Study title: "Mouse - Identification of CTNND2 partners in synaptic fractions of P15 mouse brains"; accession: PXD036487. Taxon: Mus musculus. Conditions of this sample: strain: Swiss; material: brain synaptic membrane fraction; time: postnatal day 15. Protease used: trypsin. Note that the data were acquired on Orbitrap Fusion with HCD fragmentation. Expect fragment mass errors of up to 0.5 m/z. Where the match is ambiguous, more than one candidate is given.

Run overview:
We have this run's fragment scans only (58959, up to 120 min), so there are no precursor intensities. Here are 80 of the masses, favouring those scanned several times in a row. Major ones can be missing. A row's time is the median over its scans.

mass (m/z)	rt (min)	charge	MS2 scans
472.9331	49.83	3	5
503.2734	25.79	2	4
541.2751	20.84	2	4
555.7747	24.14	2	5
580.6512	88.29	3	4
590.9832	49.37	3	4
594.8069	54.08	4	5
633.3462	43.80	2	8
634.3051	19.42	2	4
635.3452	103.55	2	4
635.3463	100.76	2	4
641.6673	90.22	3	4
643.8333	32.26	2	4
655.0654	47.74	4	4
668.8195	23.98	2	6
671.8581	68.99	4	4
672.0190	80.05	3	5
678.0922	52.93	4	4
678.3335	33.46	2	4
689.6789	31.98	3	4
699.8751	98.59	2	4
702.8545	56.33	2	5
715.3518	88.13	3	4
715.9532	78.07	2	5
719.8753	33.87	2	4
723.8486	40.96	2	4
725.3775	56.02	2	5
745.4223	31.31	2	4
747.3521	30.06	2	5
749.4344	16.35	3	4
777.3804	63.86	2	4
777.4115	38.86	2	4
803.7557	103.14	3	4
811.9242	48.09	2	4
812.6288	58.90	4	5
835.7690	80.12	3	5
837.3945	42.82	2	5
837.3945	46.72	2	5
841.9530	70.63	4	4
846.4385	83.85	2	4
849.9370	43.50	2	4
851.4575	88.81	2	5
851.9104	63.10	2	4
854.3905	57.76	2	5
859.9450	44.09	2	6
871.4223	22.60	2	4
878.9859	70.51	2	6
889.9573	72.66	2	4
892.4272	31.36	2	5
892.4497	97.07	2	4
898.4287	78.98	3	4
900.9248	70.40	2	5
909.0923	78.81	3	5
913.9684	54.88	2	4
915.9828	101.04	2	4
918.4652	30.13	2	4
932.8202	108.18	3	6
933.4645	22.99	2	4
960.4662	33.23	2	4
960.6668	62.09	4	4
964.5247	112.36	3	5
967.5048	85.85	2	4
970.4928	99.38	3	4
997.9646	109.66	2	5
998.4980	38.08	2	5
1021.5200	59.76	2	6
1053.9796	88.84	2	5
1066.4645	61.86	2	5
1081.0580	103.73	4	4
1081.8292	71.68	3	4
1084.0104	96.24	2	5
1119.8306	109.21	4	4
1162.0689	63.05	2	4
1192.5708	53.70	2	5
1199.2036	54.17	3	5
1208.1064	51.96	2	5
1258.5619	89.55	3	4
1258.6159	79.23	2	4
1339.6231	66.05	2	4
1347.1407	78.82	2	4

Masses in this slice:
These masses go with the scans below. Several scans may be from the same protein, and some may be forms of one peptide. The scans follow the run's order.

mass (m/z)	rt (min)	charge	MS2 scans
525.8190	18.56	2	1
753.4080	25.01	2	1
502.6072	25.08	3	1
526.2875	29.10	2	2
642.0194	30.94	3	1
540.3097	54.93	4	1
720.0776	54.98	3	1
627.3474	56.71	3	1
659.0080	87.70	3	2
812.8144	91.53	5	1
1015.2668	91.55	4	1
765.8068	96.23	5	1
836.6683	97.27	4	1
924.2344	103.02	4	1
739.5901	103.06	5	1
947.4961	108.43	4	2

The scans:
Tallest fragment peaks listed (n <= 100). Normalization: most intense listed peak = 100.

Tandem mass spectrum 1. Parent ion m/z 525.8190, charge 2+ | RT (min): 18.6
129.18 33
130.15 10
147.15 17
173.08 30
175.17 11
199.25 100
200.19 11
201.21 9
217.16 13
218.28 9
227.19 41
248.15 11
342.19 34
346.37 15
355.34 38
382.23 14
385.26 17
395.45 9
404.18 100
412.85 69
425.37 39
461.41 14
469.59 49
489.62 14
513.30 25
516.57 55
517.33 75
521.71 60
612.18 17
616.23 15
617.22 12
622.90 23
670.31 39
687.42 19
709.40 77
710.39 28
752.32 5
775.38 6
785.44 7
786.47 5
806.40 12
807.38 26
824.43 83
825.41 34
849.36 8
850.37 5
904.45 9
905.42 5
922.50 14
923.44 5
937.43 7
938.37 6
Putative IDs:
* LIDPVKHTK	0.99
Annotation:
- 129.18: y1-H2O
- 147.15: y1
- 199.25: a2
- 227.19: b2
- 248.15: y2
- 342.19: b3
- 346.37: y6-H2O(2+)
- 355.34: y6(2+)
- 385.26: y3
- 412.85: y7(2+)
- 469.59: y8(2+)
- 513.30: y4
- 516.57: p-H2O(2+)
- 709.40: y6
- 710.39: y6 M+1
- 775.38: a7
- 785.44: b7-H2O
- 806.40: y7-H2O
- 807.38: y7-NH3
- 824.43: y7
- 825.41: y7 M+1
- 904.45: b8
- 905.42: b8 M+1
- 937.43: y8

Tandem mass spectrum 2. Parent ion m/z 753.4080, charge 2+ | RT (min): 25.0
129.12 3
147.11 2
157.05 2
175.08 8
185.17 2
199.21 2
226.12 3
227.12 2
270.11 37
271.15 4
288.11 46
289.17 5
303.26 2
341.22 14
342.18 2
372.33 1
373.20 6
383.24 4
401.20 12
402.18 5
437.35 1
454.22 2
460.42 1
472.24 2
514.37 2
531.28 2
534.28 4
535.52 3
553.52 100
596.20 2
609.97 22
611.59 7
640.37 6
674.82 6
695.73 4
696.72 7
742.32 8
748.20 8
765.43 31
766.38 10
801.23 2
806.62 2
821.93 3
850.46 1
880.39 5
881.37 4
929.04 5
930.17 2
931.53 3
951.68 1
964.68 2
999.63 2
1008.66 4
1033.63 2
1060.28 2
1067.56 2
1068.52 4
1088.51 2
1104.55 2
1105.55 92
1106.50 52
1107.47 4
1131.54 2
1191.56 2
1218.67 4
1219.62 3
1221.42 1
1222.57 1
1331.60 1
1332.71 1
Putative IDs:
* SSIIPQDPHEVKR	0.99
Annotation:
- 270.11: b3-H2O
- 288.11: b3
- 303.26: y2
- 373.20: a4
- 401.20: b4
- 531.28: y4
- 553.52: y9(2+)
- 609.97: y10(2+)
- 765.43: y6
- 766.38: y6 M+1
- 880.39: y7
- 1105.55: y9
- 1106.50: y9 M+1
- 1218.67: y10
- 1219.62: y10 M+1

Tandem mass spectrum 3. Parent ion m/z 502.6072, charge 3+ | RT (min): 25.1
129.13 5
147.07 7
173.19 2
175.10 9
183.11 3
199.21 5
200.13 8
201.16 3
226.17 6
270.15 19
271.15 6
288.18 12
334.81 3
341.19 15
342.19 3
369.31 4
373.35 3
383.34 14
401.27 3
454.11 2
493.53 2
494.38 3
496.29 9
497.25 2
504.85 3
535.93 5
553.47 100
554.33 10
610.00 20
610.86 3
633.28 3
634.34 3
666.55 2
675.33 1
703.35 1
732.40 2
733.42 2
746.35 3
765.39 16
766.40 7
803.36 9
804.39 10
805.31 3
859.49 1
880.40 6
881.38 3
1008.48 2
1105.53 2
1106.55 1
The same neutral mass as scan 2, in a different charge state and at about the same time. Recurring here: that scan's b3, b4, y6, y7, y9, y9(2+) and y10(2+).
Putative IDs:
* SSIIPQDPHEVKR	0.99
Annotation:
- 147.07: a2
- 175.10: y1 or b2
- 270.15: b3-H2O
- 288.18: b3
- 334.81: y5(2+)
- 383.34: y6(2+)
- 401.27: b4
- 504.85: y8(2+)
- 553.47: y9(2+)
- 610.00: y10(2+)
- 765.39: y6
- 766.40: y6 M+1
- 880.40: y7
- 881.38: y7 M+1
- 1008.48: y8
- 1105.53: y9
- 1106.55: y9 M+1

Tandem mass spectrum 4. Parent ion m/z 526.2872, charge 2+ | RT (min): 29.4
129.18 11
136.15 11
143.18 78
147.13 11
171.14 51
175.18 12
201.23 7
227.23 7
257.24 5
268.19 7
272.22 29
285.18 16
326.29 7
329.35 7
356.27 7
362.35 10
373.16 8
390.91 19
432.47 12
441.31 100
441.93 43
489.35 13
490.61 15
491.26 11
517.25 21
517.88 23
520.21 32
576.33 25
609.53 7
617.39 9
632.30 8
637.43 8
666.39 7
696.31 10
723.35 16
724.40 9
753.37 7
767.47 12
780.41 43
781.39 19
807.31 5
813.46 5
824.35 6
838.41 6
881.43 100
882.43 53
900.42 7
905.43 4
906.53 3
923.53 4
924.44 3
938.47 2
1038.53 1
Putative IDs:
* AVTGFSWRK	0.99
Annotation:
- 129.18: y1-H2O
- 143.18: a2
- 147.13: y1
- 171.14: b2
- 272.22: b3
- 285.18: y2-H2O
- 329.35: b4
- 362.35: y5(2+)
- 390.91: y6(2+)
- 432.47: y7-H2O(2+)
- 441.31: y7(2+)
- 489.35: y3
- 491.26: y8(2+)
- 517.25: p-H2O(2+)
- 576.33: y4
- 723.35: y5
- 724.40: y5 M+1
- 780.41: y6
- 781.39: y6 M+1
- 881.43: y7
- 882.43: y7 M+1
- 905.43: b8

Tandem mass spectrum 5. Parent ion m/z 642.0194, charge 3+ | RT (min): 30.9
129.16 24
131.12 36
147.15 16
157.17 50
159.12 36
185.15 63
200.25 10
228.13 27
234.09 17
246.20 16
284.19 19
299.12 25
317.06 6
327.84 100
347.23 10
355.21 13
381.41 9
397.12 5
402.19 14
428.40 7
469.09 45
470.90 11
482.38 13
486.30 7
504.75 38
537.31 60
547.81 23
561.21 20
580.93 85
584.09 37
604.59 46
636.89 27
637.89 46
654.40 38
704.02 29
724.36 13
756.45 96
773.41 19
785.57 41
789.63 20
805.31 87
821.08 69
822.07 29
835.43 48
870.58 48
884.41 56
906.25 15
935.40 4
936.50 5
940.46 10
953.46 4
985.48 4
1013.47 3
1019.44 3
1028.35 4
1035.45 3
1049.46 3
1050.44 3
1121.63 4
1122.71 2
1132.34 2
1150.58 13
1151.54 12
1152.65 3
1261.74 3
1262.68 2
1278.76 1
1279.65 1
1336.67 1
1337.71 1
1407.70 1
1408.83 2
Putative IDs:
* LAVAYKQPIHHN(+0.98)GFISK	0.90
Annotation:
- 129.16: y1-H2O
- 147.15: y1
- 157.17: a2
- 185.15: b2
- 234.09: y2
- 284.19: b3
- 347.23: y3
- 355.21: b4
- 402.19: y7(2+)
- 470.90: y8(2+)
- 547.81: y14(3+)
- 561.21: b10(2+)
- 580.93: y15(3+)
- 604.59: y16(3+)
- 704.02: y12(2+)
- 756.45: b7-H2O
- 785.57: y13(2+)
- 789.63: b14(2+)
- 821.08: y14(2+)
- 870.58: y15(2+)
- 906.25: y16(2+)
- 940.46: y8
- 1035.45: y9-H2O
- 1121.63: b10
- 1122.71: b10 M+1
- 1150.58: y10
- 1261.74: y11-NH3
- 1262.68: y11-NH3 M+1
- 1278.76: y11
- 1279.65: y11 M+1

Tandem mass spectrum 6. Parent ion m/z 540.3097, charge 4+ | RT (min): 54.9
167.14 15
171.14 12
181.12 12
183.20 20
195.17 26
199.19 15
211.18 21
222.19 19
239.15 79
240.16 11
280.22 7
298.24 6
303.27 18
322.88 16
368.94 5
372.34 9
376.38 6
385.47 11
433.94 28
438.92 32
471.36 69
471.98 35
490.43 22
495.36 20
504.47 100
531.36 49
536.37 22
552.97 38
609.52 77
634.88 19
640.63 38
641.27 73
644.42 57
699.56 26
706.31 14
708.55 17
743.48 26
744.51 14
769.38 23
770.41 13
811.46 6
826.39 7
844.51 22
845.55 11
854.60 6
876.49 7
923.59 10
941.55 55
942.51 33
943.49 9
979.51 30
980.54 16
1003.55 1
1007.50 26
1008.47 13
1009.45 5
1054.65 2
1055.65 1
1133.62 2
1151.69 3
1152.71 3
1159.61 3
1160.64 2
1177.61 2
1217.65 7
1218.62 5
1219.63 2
Putative IDs:
* THPRPSISMPLPTVLLDRK	0.99
Annotation:
- 211.18: a2
- 239.15: b2
- 303.27: y2
- 322.88: y5(2+)
- 368.94: b10(3+)
- 372.34: y6(2+)
- 438.92: b8(2+) or b12(3+)
- 471.36: y8(2+)
- 495.36: b9-H2O(2+) or y13(3+)
- 504.47: b9(2+)
- 531.36: y4
- 552.97: b10(2+)
- 609.52: b11(2+)
- 640.63: y17(3+)
- 644.42: y5
- 699.56: b13-H2O(2+)
- 708.55: b13(2+)
- 743.48: y6
- 744.51: y6 M+1
- 844.51: y7
- 845.55: y7 M+1
- 876.49: b8
- 923.59: y8-H2O
- 941.55: y8
- 942.51: y8 M+1
- 1007.50: b9
- 1008.47: b9 M+1
- 1054.65: y9
- 1055.65: y9 M+1
- 1151.69: y10
- 1152.71: y10 M+1
- 1217.65: b11
- 1218.62: b11 M+1

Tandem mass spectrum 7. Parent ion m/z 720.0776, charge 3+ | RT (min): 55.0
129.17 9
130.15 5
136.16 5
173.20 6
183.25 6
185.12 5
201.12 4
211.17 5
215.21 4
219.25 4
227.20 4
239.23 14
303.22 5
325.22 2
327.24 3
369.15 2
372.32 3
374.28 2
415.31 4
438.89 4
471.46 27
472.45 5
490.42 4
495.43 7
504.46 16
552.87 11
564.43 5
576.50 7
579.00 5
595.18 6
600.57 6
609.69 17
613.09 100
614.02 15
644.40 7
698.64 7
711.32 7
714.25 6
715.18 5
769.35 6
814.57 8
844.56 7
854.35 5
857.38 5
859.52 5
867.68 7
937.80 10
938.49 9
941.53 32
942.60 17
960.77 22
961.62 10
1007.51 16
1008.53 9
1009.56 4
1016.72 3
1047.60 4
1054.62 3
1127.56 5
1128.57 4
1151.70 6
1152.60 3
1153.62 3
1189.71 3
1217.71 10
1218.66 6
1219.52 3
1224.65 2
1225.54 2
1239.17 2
The same neutral mass as scan 6, at another charge and at about the same time. Recurring here: scan 6's y2, y5, y6(2+), y7, y8, y8(2+), y9 and y10.
Putative IDs:
* THPRPSISMPLPTVLLDRK	0.99
Annotation:
- 129.17: y1-H2O
- 211.17: a2
- 239.23: b2
- 303.22: y2
- 372.32: y6(2+)
- 471.46: y8(2+)
- 504.46: b9(2+)
- 552.87: b10(2+)
- 576.50: y10(2+)
- 609.69: b11(2+)
- 644.40: y5
- 814.57: b15(2+)
- 844.56: y7
- 859.52: b8-NH3
- 941.53: y8
- 942.60: y8 M+1
- 960.77: y17(2+)
- 1007.51: b9
- 1008.53: b9 M+1
- 1054.62: y9
- 1151.70: y10
- 1152.60: y10 M+1
- 1217.71: b11
- 1218.66: b11 M+1

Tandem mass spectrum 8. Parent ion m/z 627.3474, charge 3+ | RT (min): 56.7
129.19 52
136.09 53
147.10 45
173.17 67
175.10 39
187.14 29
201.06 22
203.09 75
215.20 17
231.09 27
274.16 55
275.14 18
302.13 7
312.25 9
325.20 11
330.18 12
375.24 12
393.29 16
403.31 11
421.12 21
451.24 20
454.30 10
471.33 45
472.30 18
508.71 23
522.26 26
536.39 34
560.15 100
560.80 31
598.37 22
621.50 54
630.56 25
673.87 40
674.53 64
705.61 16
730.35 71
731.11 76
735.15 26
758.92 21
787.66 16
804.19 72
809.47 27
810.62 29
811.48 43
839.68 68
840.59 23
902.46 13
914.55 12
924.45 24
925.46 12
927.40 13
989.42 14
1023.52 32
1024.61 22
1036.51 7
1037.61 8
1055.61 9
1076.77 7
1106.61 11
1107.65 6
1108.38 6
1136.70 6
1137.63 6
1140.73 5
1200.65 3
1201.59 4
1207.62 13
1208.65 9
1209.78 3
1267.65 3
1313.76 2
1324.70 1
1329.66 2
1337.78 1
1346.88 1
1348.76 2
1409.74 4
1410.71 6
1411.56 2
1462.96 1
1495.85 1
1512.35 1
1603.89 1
Putative IDs:
* SDAFLSKDRYLIPNIK	0.99
Annotation:
- 129.19: y1-H2O
- 136.09: imm Y
- 147.10: y1
- 175.10: a2
- 203.09: b2
- 274.16: b3
- 375.24: b7(2+)
- 393.29: a4
- 421.12: b4
- 454.30: y4-NH3
- 471.33: y4
- 472.30: y4 M+1
- 508.71: y8(2+)
- 536.39: y13(3+)
- 560.15: y14(3+)
- 598.37: y15(3+)
- 630.56: y10(2+)
- 673.87: y11(2+)
- 705.61: b12(2+)
- 730.35: y12(2+)
- 804.19: y13(2+)
- 839.68: y14(2+)
- 1346.88: y11
- 1409.74: b12
- 1603.89: b14-NH3

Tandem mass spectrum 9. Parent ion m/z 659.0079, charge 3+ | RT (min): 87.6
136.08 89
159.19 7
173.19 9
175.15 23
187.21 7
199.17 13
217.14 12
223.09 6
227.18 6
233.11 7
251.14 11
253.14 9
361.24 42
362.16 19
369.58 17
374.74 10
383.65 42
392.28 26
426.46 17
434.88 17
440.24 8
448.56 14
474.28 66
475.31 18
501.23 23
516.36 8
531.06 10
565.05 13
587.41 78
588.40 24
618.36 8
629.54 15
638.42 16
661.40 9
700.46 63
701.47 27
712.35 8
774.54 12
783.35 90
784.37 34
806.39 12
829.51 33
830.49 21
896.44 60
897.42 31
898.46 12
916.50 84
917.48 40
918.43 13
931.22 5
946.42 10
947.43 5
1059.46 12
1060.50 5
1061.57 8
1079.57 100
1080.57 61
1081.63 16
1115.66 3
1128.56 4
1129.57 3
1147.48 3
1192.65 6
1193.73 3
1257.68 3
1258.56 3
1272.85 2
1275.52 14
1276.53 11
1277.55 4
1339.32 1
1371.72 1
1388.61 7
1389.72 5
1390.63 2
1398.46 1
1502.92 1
Putative IDs:
* TFHDPNAIYSELILWR	0.99
Annotation:
- 136.08: imm Y
- 159.19: imm W
- 175.15: y1
- 251.14: b4(2+)
- 361.24: y2
- 392.28: b7(2+)
- 448.56: b8(2+)
- 474.28: y3
- 475.31: y3 M+1
- 501.23: b4
- 587.41: y4
- 588.40: y4 M+1
- 629.54: b11-H2O(2+)
- 638.42: b11(2+)
- 700.46: y5
- 701.47: y5 M+1
- 712.35: b6
- 783.35: b7
- 784.37: b7 M+1
- 829.51: y6
- 830.49: y6 M+1
- 896.44: b8
- 897.42: b8 M+1
- 916.50: y7
- 917.48: y7 M+1
- 1059.46: b9
- 1060.50: b9 M+1
- 1061.57: y8-H2O
- 1079.57: y8
- 1080.57: y8 M+1
- 1128.56: b10-H2O
- 1129.57: b10-H2O M+1
- 1192.65: y9
- 1193.73: y9 M+1
- 1257.68: b11-H2O
- 1275.52: b11
- 1276.53: b11 M+1
- 1388.61: b12
- 1389.72: b12 M+1

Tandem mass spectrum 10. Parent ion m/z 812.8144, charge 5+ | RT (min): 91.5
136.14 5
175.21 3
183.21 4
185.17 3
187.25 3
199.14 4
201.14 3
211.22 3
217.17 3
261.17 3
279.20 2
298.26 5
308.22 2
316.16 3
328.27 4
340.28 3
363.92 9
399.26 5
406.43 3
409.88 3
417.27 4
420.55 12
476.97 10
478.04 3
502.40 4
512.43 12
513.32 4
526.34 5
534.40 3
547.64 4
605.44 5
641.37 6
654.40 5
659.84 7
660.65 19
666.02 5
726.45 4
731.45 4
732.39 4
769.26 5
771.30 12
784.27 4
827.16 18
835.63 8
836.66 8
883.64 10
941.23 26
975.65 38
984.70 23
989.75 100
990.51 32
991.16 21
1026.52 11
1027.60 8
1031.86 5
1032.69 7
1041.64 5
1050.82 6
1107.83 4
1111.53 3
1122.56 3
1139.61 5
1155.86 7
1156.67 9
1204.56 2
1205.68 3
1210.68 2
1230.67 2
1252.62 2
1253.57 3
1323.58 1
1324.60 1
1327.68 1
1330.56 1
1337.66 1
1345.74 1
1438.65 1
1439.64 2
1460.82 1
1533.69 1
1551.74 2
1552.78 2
Putative IDs:
* DTVTIGKDGTRDYTEIDSIPPLPLHALLAADQDTSYR picked at isotope +2	0.99
Annotation:
- 136.14: imm Y
- 175.21: y1
- 199.14: b2-H2O
- 217.17: b2
- 316.16: b3
- 399.26: b4-H2O
- 417.27: b4
- 512.43: b5-H2O
- 513.32: b5-H2O M+1
- 526.34: y4
- 641.37: y5
- 769.26: y6
- 827.16: b15(2+)
- 883.64: b16(2+)
- 941.23: b17(2+) or y17(2+)
- 975.65: b18-H2O(2+)
- 984.70: b18(2+)
- 989.75: y18(2+)
- 1026.52: y9
- 1027.60: y9 M+1
- 1122.56: y10-NH3
- 1139.61: y10
- 1252.62: y11

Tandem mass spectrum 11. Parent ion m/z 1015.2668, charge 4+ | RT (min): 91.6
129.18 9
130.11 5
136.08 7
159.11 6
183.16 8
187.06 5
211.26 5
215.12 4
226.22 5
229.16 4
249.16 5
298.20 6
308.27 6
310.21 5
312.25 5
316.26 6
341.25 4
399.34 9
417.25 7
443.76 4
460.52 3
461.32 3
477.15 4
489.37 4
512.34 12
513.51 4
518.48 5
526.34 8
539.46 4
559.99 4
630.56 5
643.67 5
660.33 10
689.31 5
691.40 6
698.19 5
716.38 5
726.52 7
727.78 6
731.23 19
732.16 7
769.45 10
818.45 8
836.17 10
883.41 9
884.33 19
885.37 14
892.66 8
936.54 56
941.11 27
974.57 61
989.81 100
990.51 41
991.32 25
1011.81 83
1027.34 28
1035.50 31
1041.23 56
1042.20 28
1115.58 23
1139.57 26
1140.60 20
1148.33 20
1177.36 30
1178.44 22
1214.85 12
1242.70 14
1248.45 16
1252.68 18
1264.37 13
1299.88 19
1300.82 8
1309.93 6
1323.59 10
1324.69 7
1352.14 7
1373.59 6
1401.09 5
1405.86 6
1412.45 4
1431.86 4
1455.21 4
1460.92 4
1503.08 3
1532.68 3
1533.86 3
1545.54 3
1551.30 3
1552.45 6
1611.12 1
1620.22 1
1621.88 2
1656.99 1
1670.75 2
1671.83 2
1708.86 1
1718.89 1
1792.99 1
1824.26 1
Putative IDs:
* DTVTIGKDGTRDYTEIDSIPPLPLHALLAADQDTSYR	0.98
Annotation:
- 136.08: imm Y
- 298.20: b3-H2O
- 316.26: b3
- 399.34: b4-H2O
- 417.25: b4
- 512.34: b5-H2O
- 513.51: b5-H2O M+1
- 526.34: y4
- 630.56: b12(2+)
- 660.33: y18(3+)
- 731.23: y13(2+)
- 769.45: y6
- 836.17: y15(2+)
- 883.41: b16(2+)
- 884.33: y7
- 885.37: y7 M+1
- 892.66: y16(2+)
- 936.54: b26(3+)
- 941.11: b17(2+) or y17(2+)
- 989.81: y18(2+)
- 1011.81: b28(3+)
- 1035.50: b29(3+)
- 1041.23: b19(2+)
- 1115.58: y30(3+)
- 1139.57: y10
- 1140.60: y10 M+1
- 1177.36: y32(3+)
- 1214.85: y33(3+)
- 1248.45: y34(3+)
- 1252.68: y11
- 1299.88: b24(2+)
- 1323.59: y12
- 1324.69: y12 M+1
- 1552.45: b29(2+)

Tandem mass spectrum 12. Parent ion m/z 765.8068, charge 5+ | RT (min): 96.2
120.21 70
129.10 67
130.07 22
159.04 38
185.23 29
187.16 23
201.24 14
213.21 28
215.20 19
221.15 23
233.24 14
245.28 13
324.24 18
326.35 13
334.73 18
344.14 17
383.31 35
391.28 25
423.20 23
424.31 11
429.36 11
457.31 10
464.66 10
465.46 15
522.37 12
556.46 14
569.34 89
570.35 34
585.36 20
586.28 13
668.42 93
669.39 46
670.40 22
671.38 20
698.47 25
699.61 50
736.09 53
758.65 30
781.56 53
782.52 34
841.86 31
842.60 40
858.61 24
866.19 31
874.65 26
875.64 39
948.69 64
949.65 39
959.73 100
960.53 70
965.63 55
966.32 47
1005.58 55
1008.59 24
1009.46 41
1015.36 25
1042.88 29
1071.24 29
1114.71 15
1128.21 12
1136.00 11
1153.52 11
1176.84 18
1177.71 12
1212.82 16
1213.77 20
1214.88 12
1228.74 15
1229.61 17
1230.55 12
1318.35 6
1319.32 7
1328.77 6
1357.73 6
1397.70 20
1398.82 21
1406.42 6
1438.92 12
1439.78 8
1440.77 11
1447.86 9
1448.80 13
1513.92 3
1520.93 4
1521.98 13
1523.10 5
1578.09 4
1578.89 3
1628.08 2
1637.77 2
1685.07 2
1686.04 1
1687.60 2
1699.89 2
Putative IDs:
* KIETLLTEWN(+0.98)KNPDMLFTIHPVDGTFLVWHVK picked at isotope +2	0.70
* KIETLLTEWNKN(+0.98)PDMLFTIHPVDGTFLVWHVK picked at isotope +2	0.20
Annotation (top candidate):
- 120.21: imm F
- 129.10: y1-H2O
- 159.04: imm W
- 334.73: y5(2+)
- 383.31: y3
- 391.28: y6(2+) or b7-H2O(2+)
- 464.66: b8(2+) or y7(2+)
- 569.34: y4
- 570.35: y4 M+1
- 585.36: b5
- 668.42: y5
- 669.39: y5 M+1
- 698.47: b6
- 699.61: y12(2+)
- 781.56: y6
- 782.52: y6 M+1
- 841.86: b21(3+)
- 842.60: b14(2+)
- 948.69: y16(2+)
- 966.32: y24(3+) or b25(3+)
- 1042.88: y26(3+)
- 1114.71: b9
- 1128.21: y19(2+)
- 1176.84: y20(2+)
- 1213.77: b20(2+)
- 1229.61: b10
- 1230.55: b10 M+1
- 1357.73: b11
- 1397.70: y12 or b24(2+)
- 1521.98: b26(2+)
- 1628.08: b28(2+)

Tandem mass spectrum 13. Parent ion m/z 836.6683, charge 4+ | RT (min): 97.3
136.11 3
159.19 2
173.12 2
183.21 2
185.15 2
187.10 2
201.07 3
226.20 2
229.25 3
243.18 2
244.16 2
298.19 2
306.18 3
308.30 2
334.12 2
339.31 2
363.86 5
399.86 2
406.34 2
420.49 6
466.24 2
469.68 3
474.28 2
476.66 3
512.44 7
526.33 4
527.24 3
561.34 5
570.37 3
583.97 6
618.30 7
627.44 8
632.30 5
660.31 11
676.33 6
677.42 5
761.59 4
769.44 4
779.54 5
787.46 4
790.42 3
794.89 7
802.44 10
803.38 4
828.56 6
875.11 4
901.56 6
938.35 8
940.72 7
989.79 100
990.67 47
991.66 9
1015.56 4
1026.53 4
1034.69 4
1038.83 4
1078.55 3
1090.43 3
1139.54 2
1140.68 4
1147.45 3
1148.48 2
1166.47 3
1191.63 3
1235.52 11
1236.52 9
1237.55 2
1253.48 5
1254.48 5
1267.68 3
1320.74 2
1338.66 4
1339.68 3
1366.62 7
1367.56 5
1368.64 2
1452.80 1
Against scan 11, the neutral mass is about 714.39 Da lighter. Recurring here: that scan's y6, y10, y18(2+) and y18(3+).
Putative IDs:
* DGTRDYTEIDSIPPLPLHALLAADQDTSYR	0.90
Annotation:
- 136.11: imm Y
- 173.12: b2
- 627.44: b11(2+)
- 660.31: y18(3+)
- 769.44: y6
- 989.79: y18(2+)
- 1026.53: y9
- 1139.54: y10
- 1166.47: b10
- 1235.52: b11-H2O or y11-NH3
- 1253.48: b11
- 1254.48: b11 M+1
- 1366.62: b12
- 1367.56: b12 M+1

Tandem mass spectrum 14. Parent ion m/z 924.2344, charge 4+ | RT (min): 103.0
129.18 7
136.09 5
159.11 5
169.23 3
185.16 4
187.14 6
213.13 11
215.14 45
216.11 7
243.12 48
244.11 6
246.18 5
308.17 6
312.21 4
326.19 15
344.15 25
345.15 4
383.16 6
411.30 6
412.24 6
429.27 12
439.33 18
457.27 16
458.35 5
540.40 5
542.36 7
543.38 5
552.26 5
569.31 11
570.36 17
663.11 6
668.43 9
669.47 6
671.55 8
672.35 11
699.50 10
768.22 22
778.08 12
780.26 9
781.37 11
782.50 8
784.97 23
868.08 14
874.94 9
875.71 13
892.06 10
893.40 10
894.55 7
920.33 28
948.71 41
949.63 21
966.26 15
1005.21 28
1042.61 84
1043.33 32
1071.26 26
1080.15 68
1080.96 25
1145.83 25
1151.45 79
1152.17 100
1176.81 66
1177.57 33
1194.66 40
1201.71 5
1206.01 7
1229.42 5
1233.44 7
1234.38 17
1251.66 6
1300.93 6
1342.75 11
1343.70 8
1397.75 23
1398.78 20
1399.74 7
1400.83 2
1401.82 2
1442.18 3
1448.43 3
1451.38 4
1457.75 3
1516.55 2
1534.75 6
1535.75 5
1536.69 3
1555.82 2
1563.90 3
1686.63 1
Putative IDs:
* IETLLTEWNKNPDMLFTIHPVDGTFLVWHVK	0.99
Annotation:
- 129.18: y1-H2O
- 159.11: imm W
- 215.14: a2
- 243.12: b2
- 246.18: y2
- 326.19: b3-H2O
- 344.15: b3
- 383.16: y3
- 429.27: a4
- 439.33: b4-H2O
- 457.27: b4
- 458.35: b4 M+1
- 542.36: a5
- 569.31: y4
- 570.36: b5
- 668.43: y5
- 671.55: b6
- 699.50: y12(2+)
- 768.22: y13(2+)
- 778.08: b13(2+)
- 781.37: y6
- 784.97: y20(3+)
- 874.94: y15(2+)
- 948.71: y16(2+)
- 1005.21: y17(2+)
- 1042.61: b27(3+) or y26(3+)
- 1080.15: y27(3+)
- 1151.45: y29(3+)
- 1176.81: y20(2+)
- 1194.66: y30(3+)
- 1201.71: y10
- 1342.75: b11
- 1343.70: b11 M+1
- 1397.75: y12
- 1398.78: y12 M+1
- 1534.75: y13
- 1535.75: y13 M+1

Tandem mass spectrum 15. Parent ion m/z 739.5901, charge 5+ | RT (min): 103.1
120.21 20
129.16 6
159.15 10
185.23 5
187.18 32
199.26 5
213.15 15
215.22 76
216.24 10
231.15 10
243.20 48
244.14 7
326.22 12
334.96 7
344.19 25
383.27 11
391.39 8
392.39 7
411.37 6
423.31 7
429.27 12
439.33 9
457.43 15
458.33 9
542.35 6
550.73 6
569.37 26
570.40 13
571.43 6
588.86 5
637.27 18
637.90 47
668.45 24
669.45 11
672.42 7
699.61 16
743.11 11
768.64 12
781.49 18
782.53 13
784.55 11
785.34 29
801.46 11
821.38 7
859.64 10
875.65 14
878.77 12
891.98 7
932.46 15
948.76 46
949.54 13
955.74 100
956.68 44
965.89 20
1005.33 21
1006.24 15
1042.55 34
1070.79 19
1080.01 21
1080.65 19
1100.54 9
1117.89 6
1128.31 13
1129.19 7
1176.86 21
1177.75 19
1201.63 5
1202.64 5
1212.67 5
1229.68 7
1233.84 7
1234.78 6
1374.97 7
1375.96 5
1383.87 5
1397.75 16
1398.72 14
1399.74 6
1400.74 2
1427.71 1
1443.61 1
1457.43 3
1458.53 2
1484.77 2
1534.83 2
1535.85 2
The same neutral mass as scan 14, at another charge and at about the same time. The peaks in common include scan 14's y6, y10, y12, y12(2+), y13, y16(2+), y17(2+) and y20(2+).
Putative IDs:
* IETLLTEWNKNPDMLFTIHPVDGTFLVWHVK	0.99
Annotation:
- 120.21: imm F
- 129.16: y1-H2O
- 159.15: imm W
- 215.22: a2
- 243.20: b2
- 326.22: b3-H2O
- 334.96: y5(2+)
- 344.19: b3
- 383.27: y3
- 391.39: y6(2+)
- 429.27: a4
- 439.33: b4-H2O
- 457.43: b4
- 542.35: a5
- 569.37: y4
- 668.45: y5
- 669.45: y5 M+1
- 699.61: y12(2+)
- 781.49: y6
- 948.76: y16(2+)
- 965.89: y24(3+) or b25-H2O(3+)
- 1005.33: y17(2+)
- 1042.55: y26(3+) or b27(3+)
- 1070.79: y18(2+)
- 1080.65: b18(2+)
- 1100.54: b9
- 1128.31: y19(2+)
- 1176.86: y20(2+)
- 1201.63: y10
- 1233.84: y21(2+)
- 1383.87: b24(2+)
- 1397.75: y12
- 1398.72: y12 M+1
- 1457.43: b25(2+)
- 1534.83: y13
- 1535.85: y13 M+1

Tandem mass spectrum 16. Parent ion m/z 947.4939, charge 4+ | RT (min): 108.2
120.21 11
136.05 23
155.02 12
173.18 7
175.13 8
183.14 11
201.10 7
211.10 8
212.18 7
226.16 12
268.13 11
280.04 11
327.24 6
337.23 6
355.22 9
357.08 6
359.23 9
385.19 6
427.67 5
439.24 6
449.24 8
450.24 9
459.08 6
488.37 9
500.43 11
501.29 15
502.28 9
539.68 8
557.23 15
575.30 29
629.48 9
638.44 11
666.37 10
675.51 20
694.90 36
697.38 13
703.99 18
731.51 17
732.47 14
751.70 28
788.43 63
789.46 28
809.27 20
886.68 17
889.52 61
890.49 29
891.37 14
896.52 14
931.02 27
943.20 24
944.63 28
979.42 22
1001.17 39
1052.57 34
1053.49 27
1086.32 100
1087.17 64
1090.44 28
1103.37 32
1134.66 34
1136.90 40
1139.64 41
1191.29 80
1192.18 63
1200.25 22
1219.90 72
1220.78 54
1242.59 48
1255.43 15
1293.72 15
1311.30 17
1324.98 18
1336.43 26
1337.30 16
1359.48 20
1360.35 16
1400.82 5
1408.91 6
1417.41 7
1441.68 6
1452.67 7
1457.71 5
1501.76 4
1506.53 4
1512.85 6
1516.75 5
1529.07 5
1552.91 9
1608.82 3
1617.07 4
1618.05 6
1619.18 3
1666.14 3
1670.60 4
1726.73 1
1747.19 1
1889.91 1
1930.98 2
Against scan 9, this peptide measures about 1811.94 Da heavier. Shared peaks include that scan's b4, b8, b11(2+) and y1.
Putative IDs:
* TFHDPNAIYSELILWRVDPIGPLSYTGGVSELAR	0.99
Annotation:
- 120.21: imm F
- 136.05: imm Y
- 175.13: y1
- 359.23: y3
- 488.37: y4
- 501.29: b4
- 557.23: y5-H2O
- 575.30: y5
- 638.44: b11(2+)
- 675.51: y13(2+)
- 694.90: b12(2+)
- 703.99: y14(2+)
- 731.51: y7
- 788.43: y8
- 789.46: y8 M+1
- 889.52: y9
- 890.49: y9 M+1
- 896.52: b8
- 943.20: p-H2O(4+)
- 1052.57: y10
- 1053.49: y10 M+1
- 1086.32: b18(2+)
- 1134.66: b19(2+) or y31(3+)
- 1139.64: y11
- 1191.29: b20(2+)
- 1200.25: y22(2+)
- 1219.90: b21(2+)
- 1324.98: b23(2+)
- 1359.48: b24-H2O(2+)
- 1501.76: b13
- 1529.07: b27(2+)
- 1617.07: y16

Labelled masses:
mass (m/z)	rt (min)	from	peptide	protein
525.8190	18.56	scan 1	LIDPVKHTK	Dmxl2
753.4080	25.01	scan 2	SSIIPQDPHEVKR	Dmxl2
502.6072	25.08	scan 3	SSIIPQDPHEVKR	Dmxl2
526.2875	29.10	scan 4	AVTGFSWRK	Dmxl2
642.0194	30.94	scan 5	LAVAYKQPIHHN(+0.98)GFISK	Dmxl2
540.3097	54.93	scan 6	THPRPSISMPLPTVLLDRK	Dmxl2
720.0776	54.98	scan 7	THPRPSISMPLPTVLLDRK	Dmxl2
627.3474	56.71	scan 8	SDAFLSKDRYLIPNIK	Dmxl2
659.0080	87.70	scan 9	TFHDPNAIYSELILWR	Dmxl2
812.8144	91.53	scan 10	DTVTIGKDGTRDYTEIDSIPPLPLHALLAADQDTSYR picked at isotope +2	Dmxl2
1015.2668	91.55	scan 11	DTVTIGKDGTRDYTEIDSIPPLPLHALLAADQDTSYR	Dmxl2
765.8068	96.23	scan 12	KIETLLTEWN(+0.98)KNPDMLFTIHPVDGTFLVWHVK picked at isotope +2 (uncertain)	Dmxl2
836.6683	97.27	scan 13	DGTRDYTEIDSIPPLPLHALLAADQDTSYR	Dmxl2
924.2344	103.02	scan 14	IETLLTEWNKNPDMLFTIHPVDGTFLVWHVK	Dmxl2
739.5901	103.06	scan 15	IETLLTEWNKNPDMLFTIHPVDGTFLVWHVK	Dmxl2
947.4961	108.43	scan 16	TFHDPNAIYSELILWRVDPIGPLSYTGGVSELAR	Dmxl2

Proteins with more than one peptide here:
- Scans 1, 2, 3, 4, 5, 6, 7, 8, 9, 10, 11, 12, 13, 14, 15 and 16: 12 peptides of DmX-like protein 2 (Dmxl2, Q8BPN8). These scans cover residues 205-217, 234-242, 476-525, 691-699, 713-746, 1083-1099, 1152-1167 and 1407-1443 of its 3032 residues.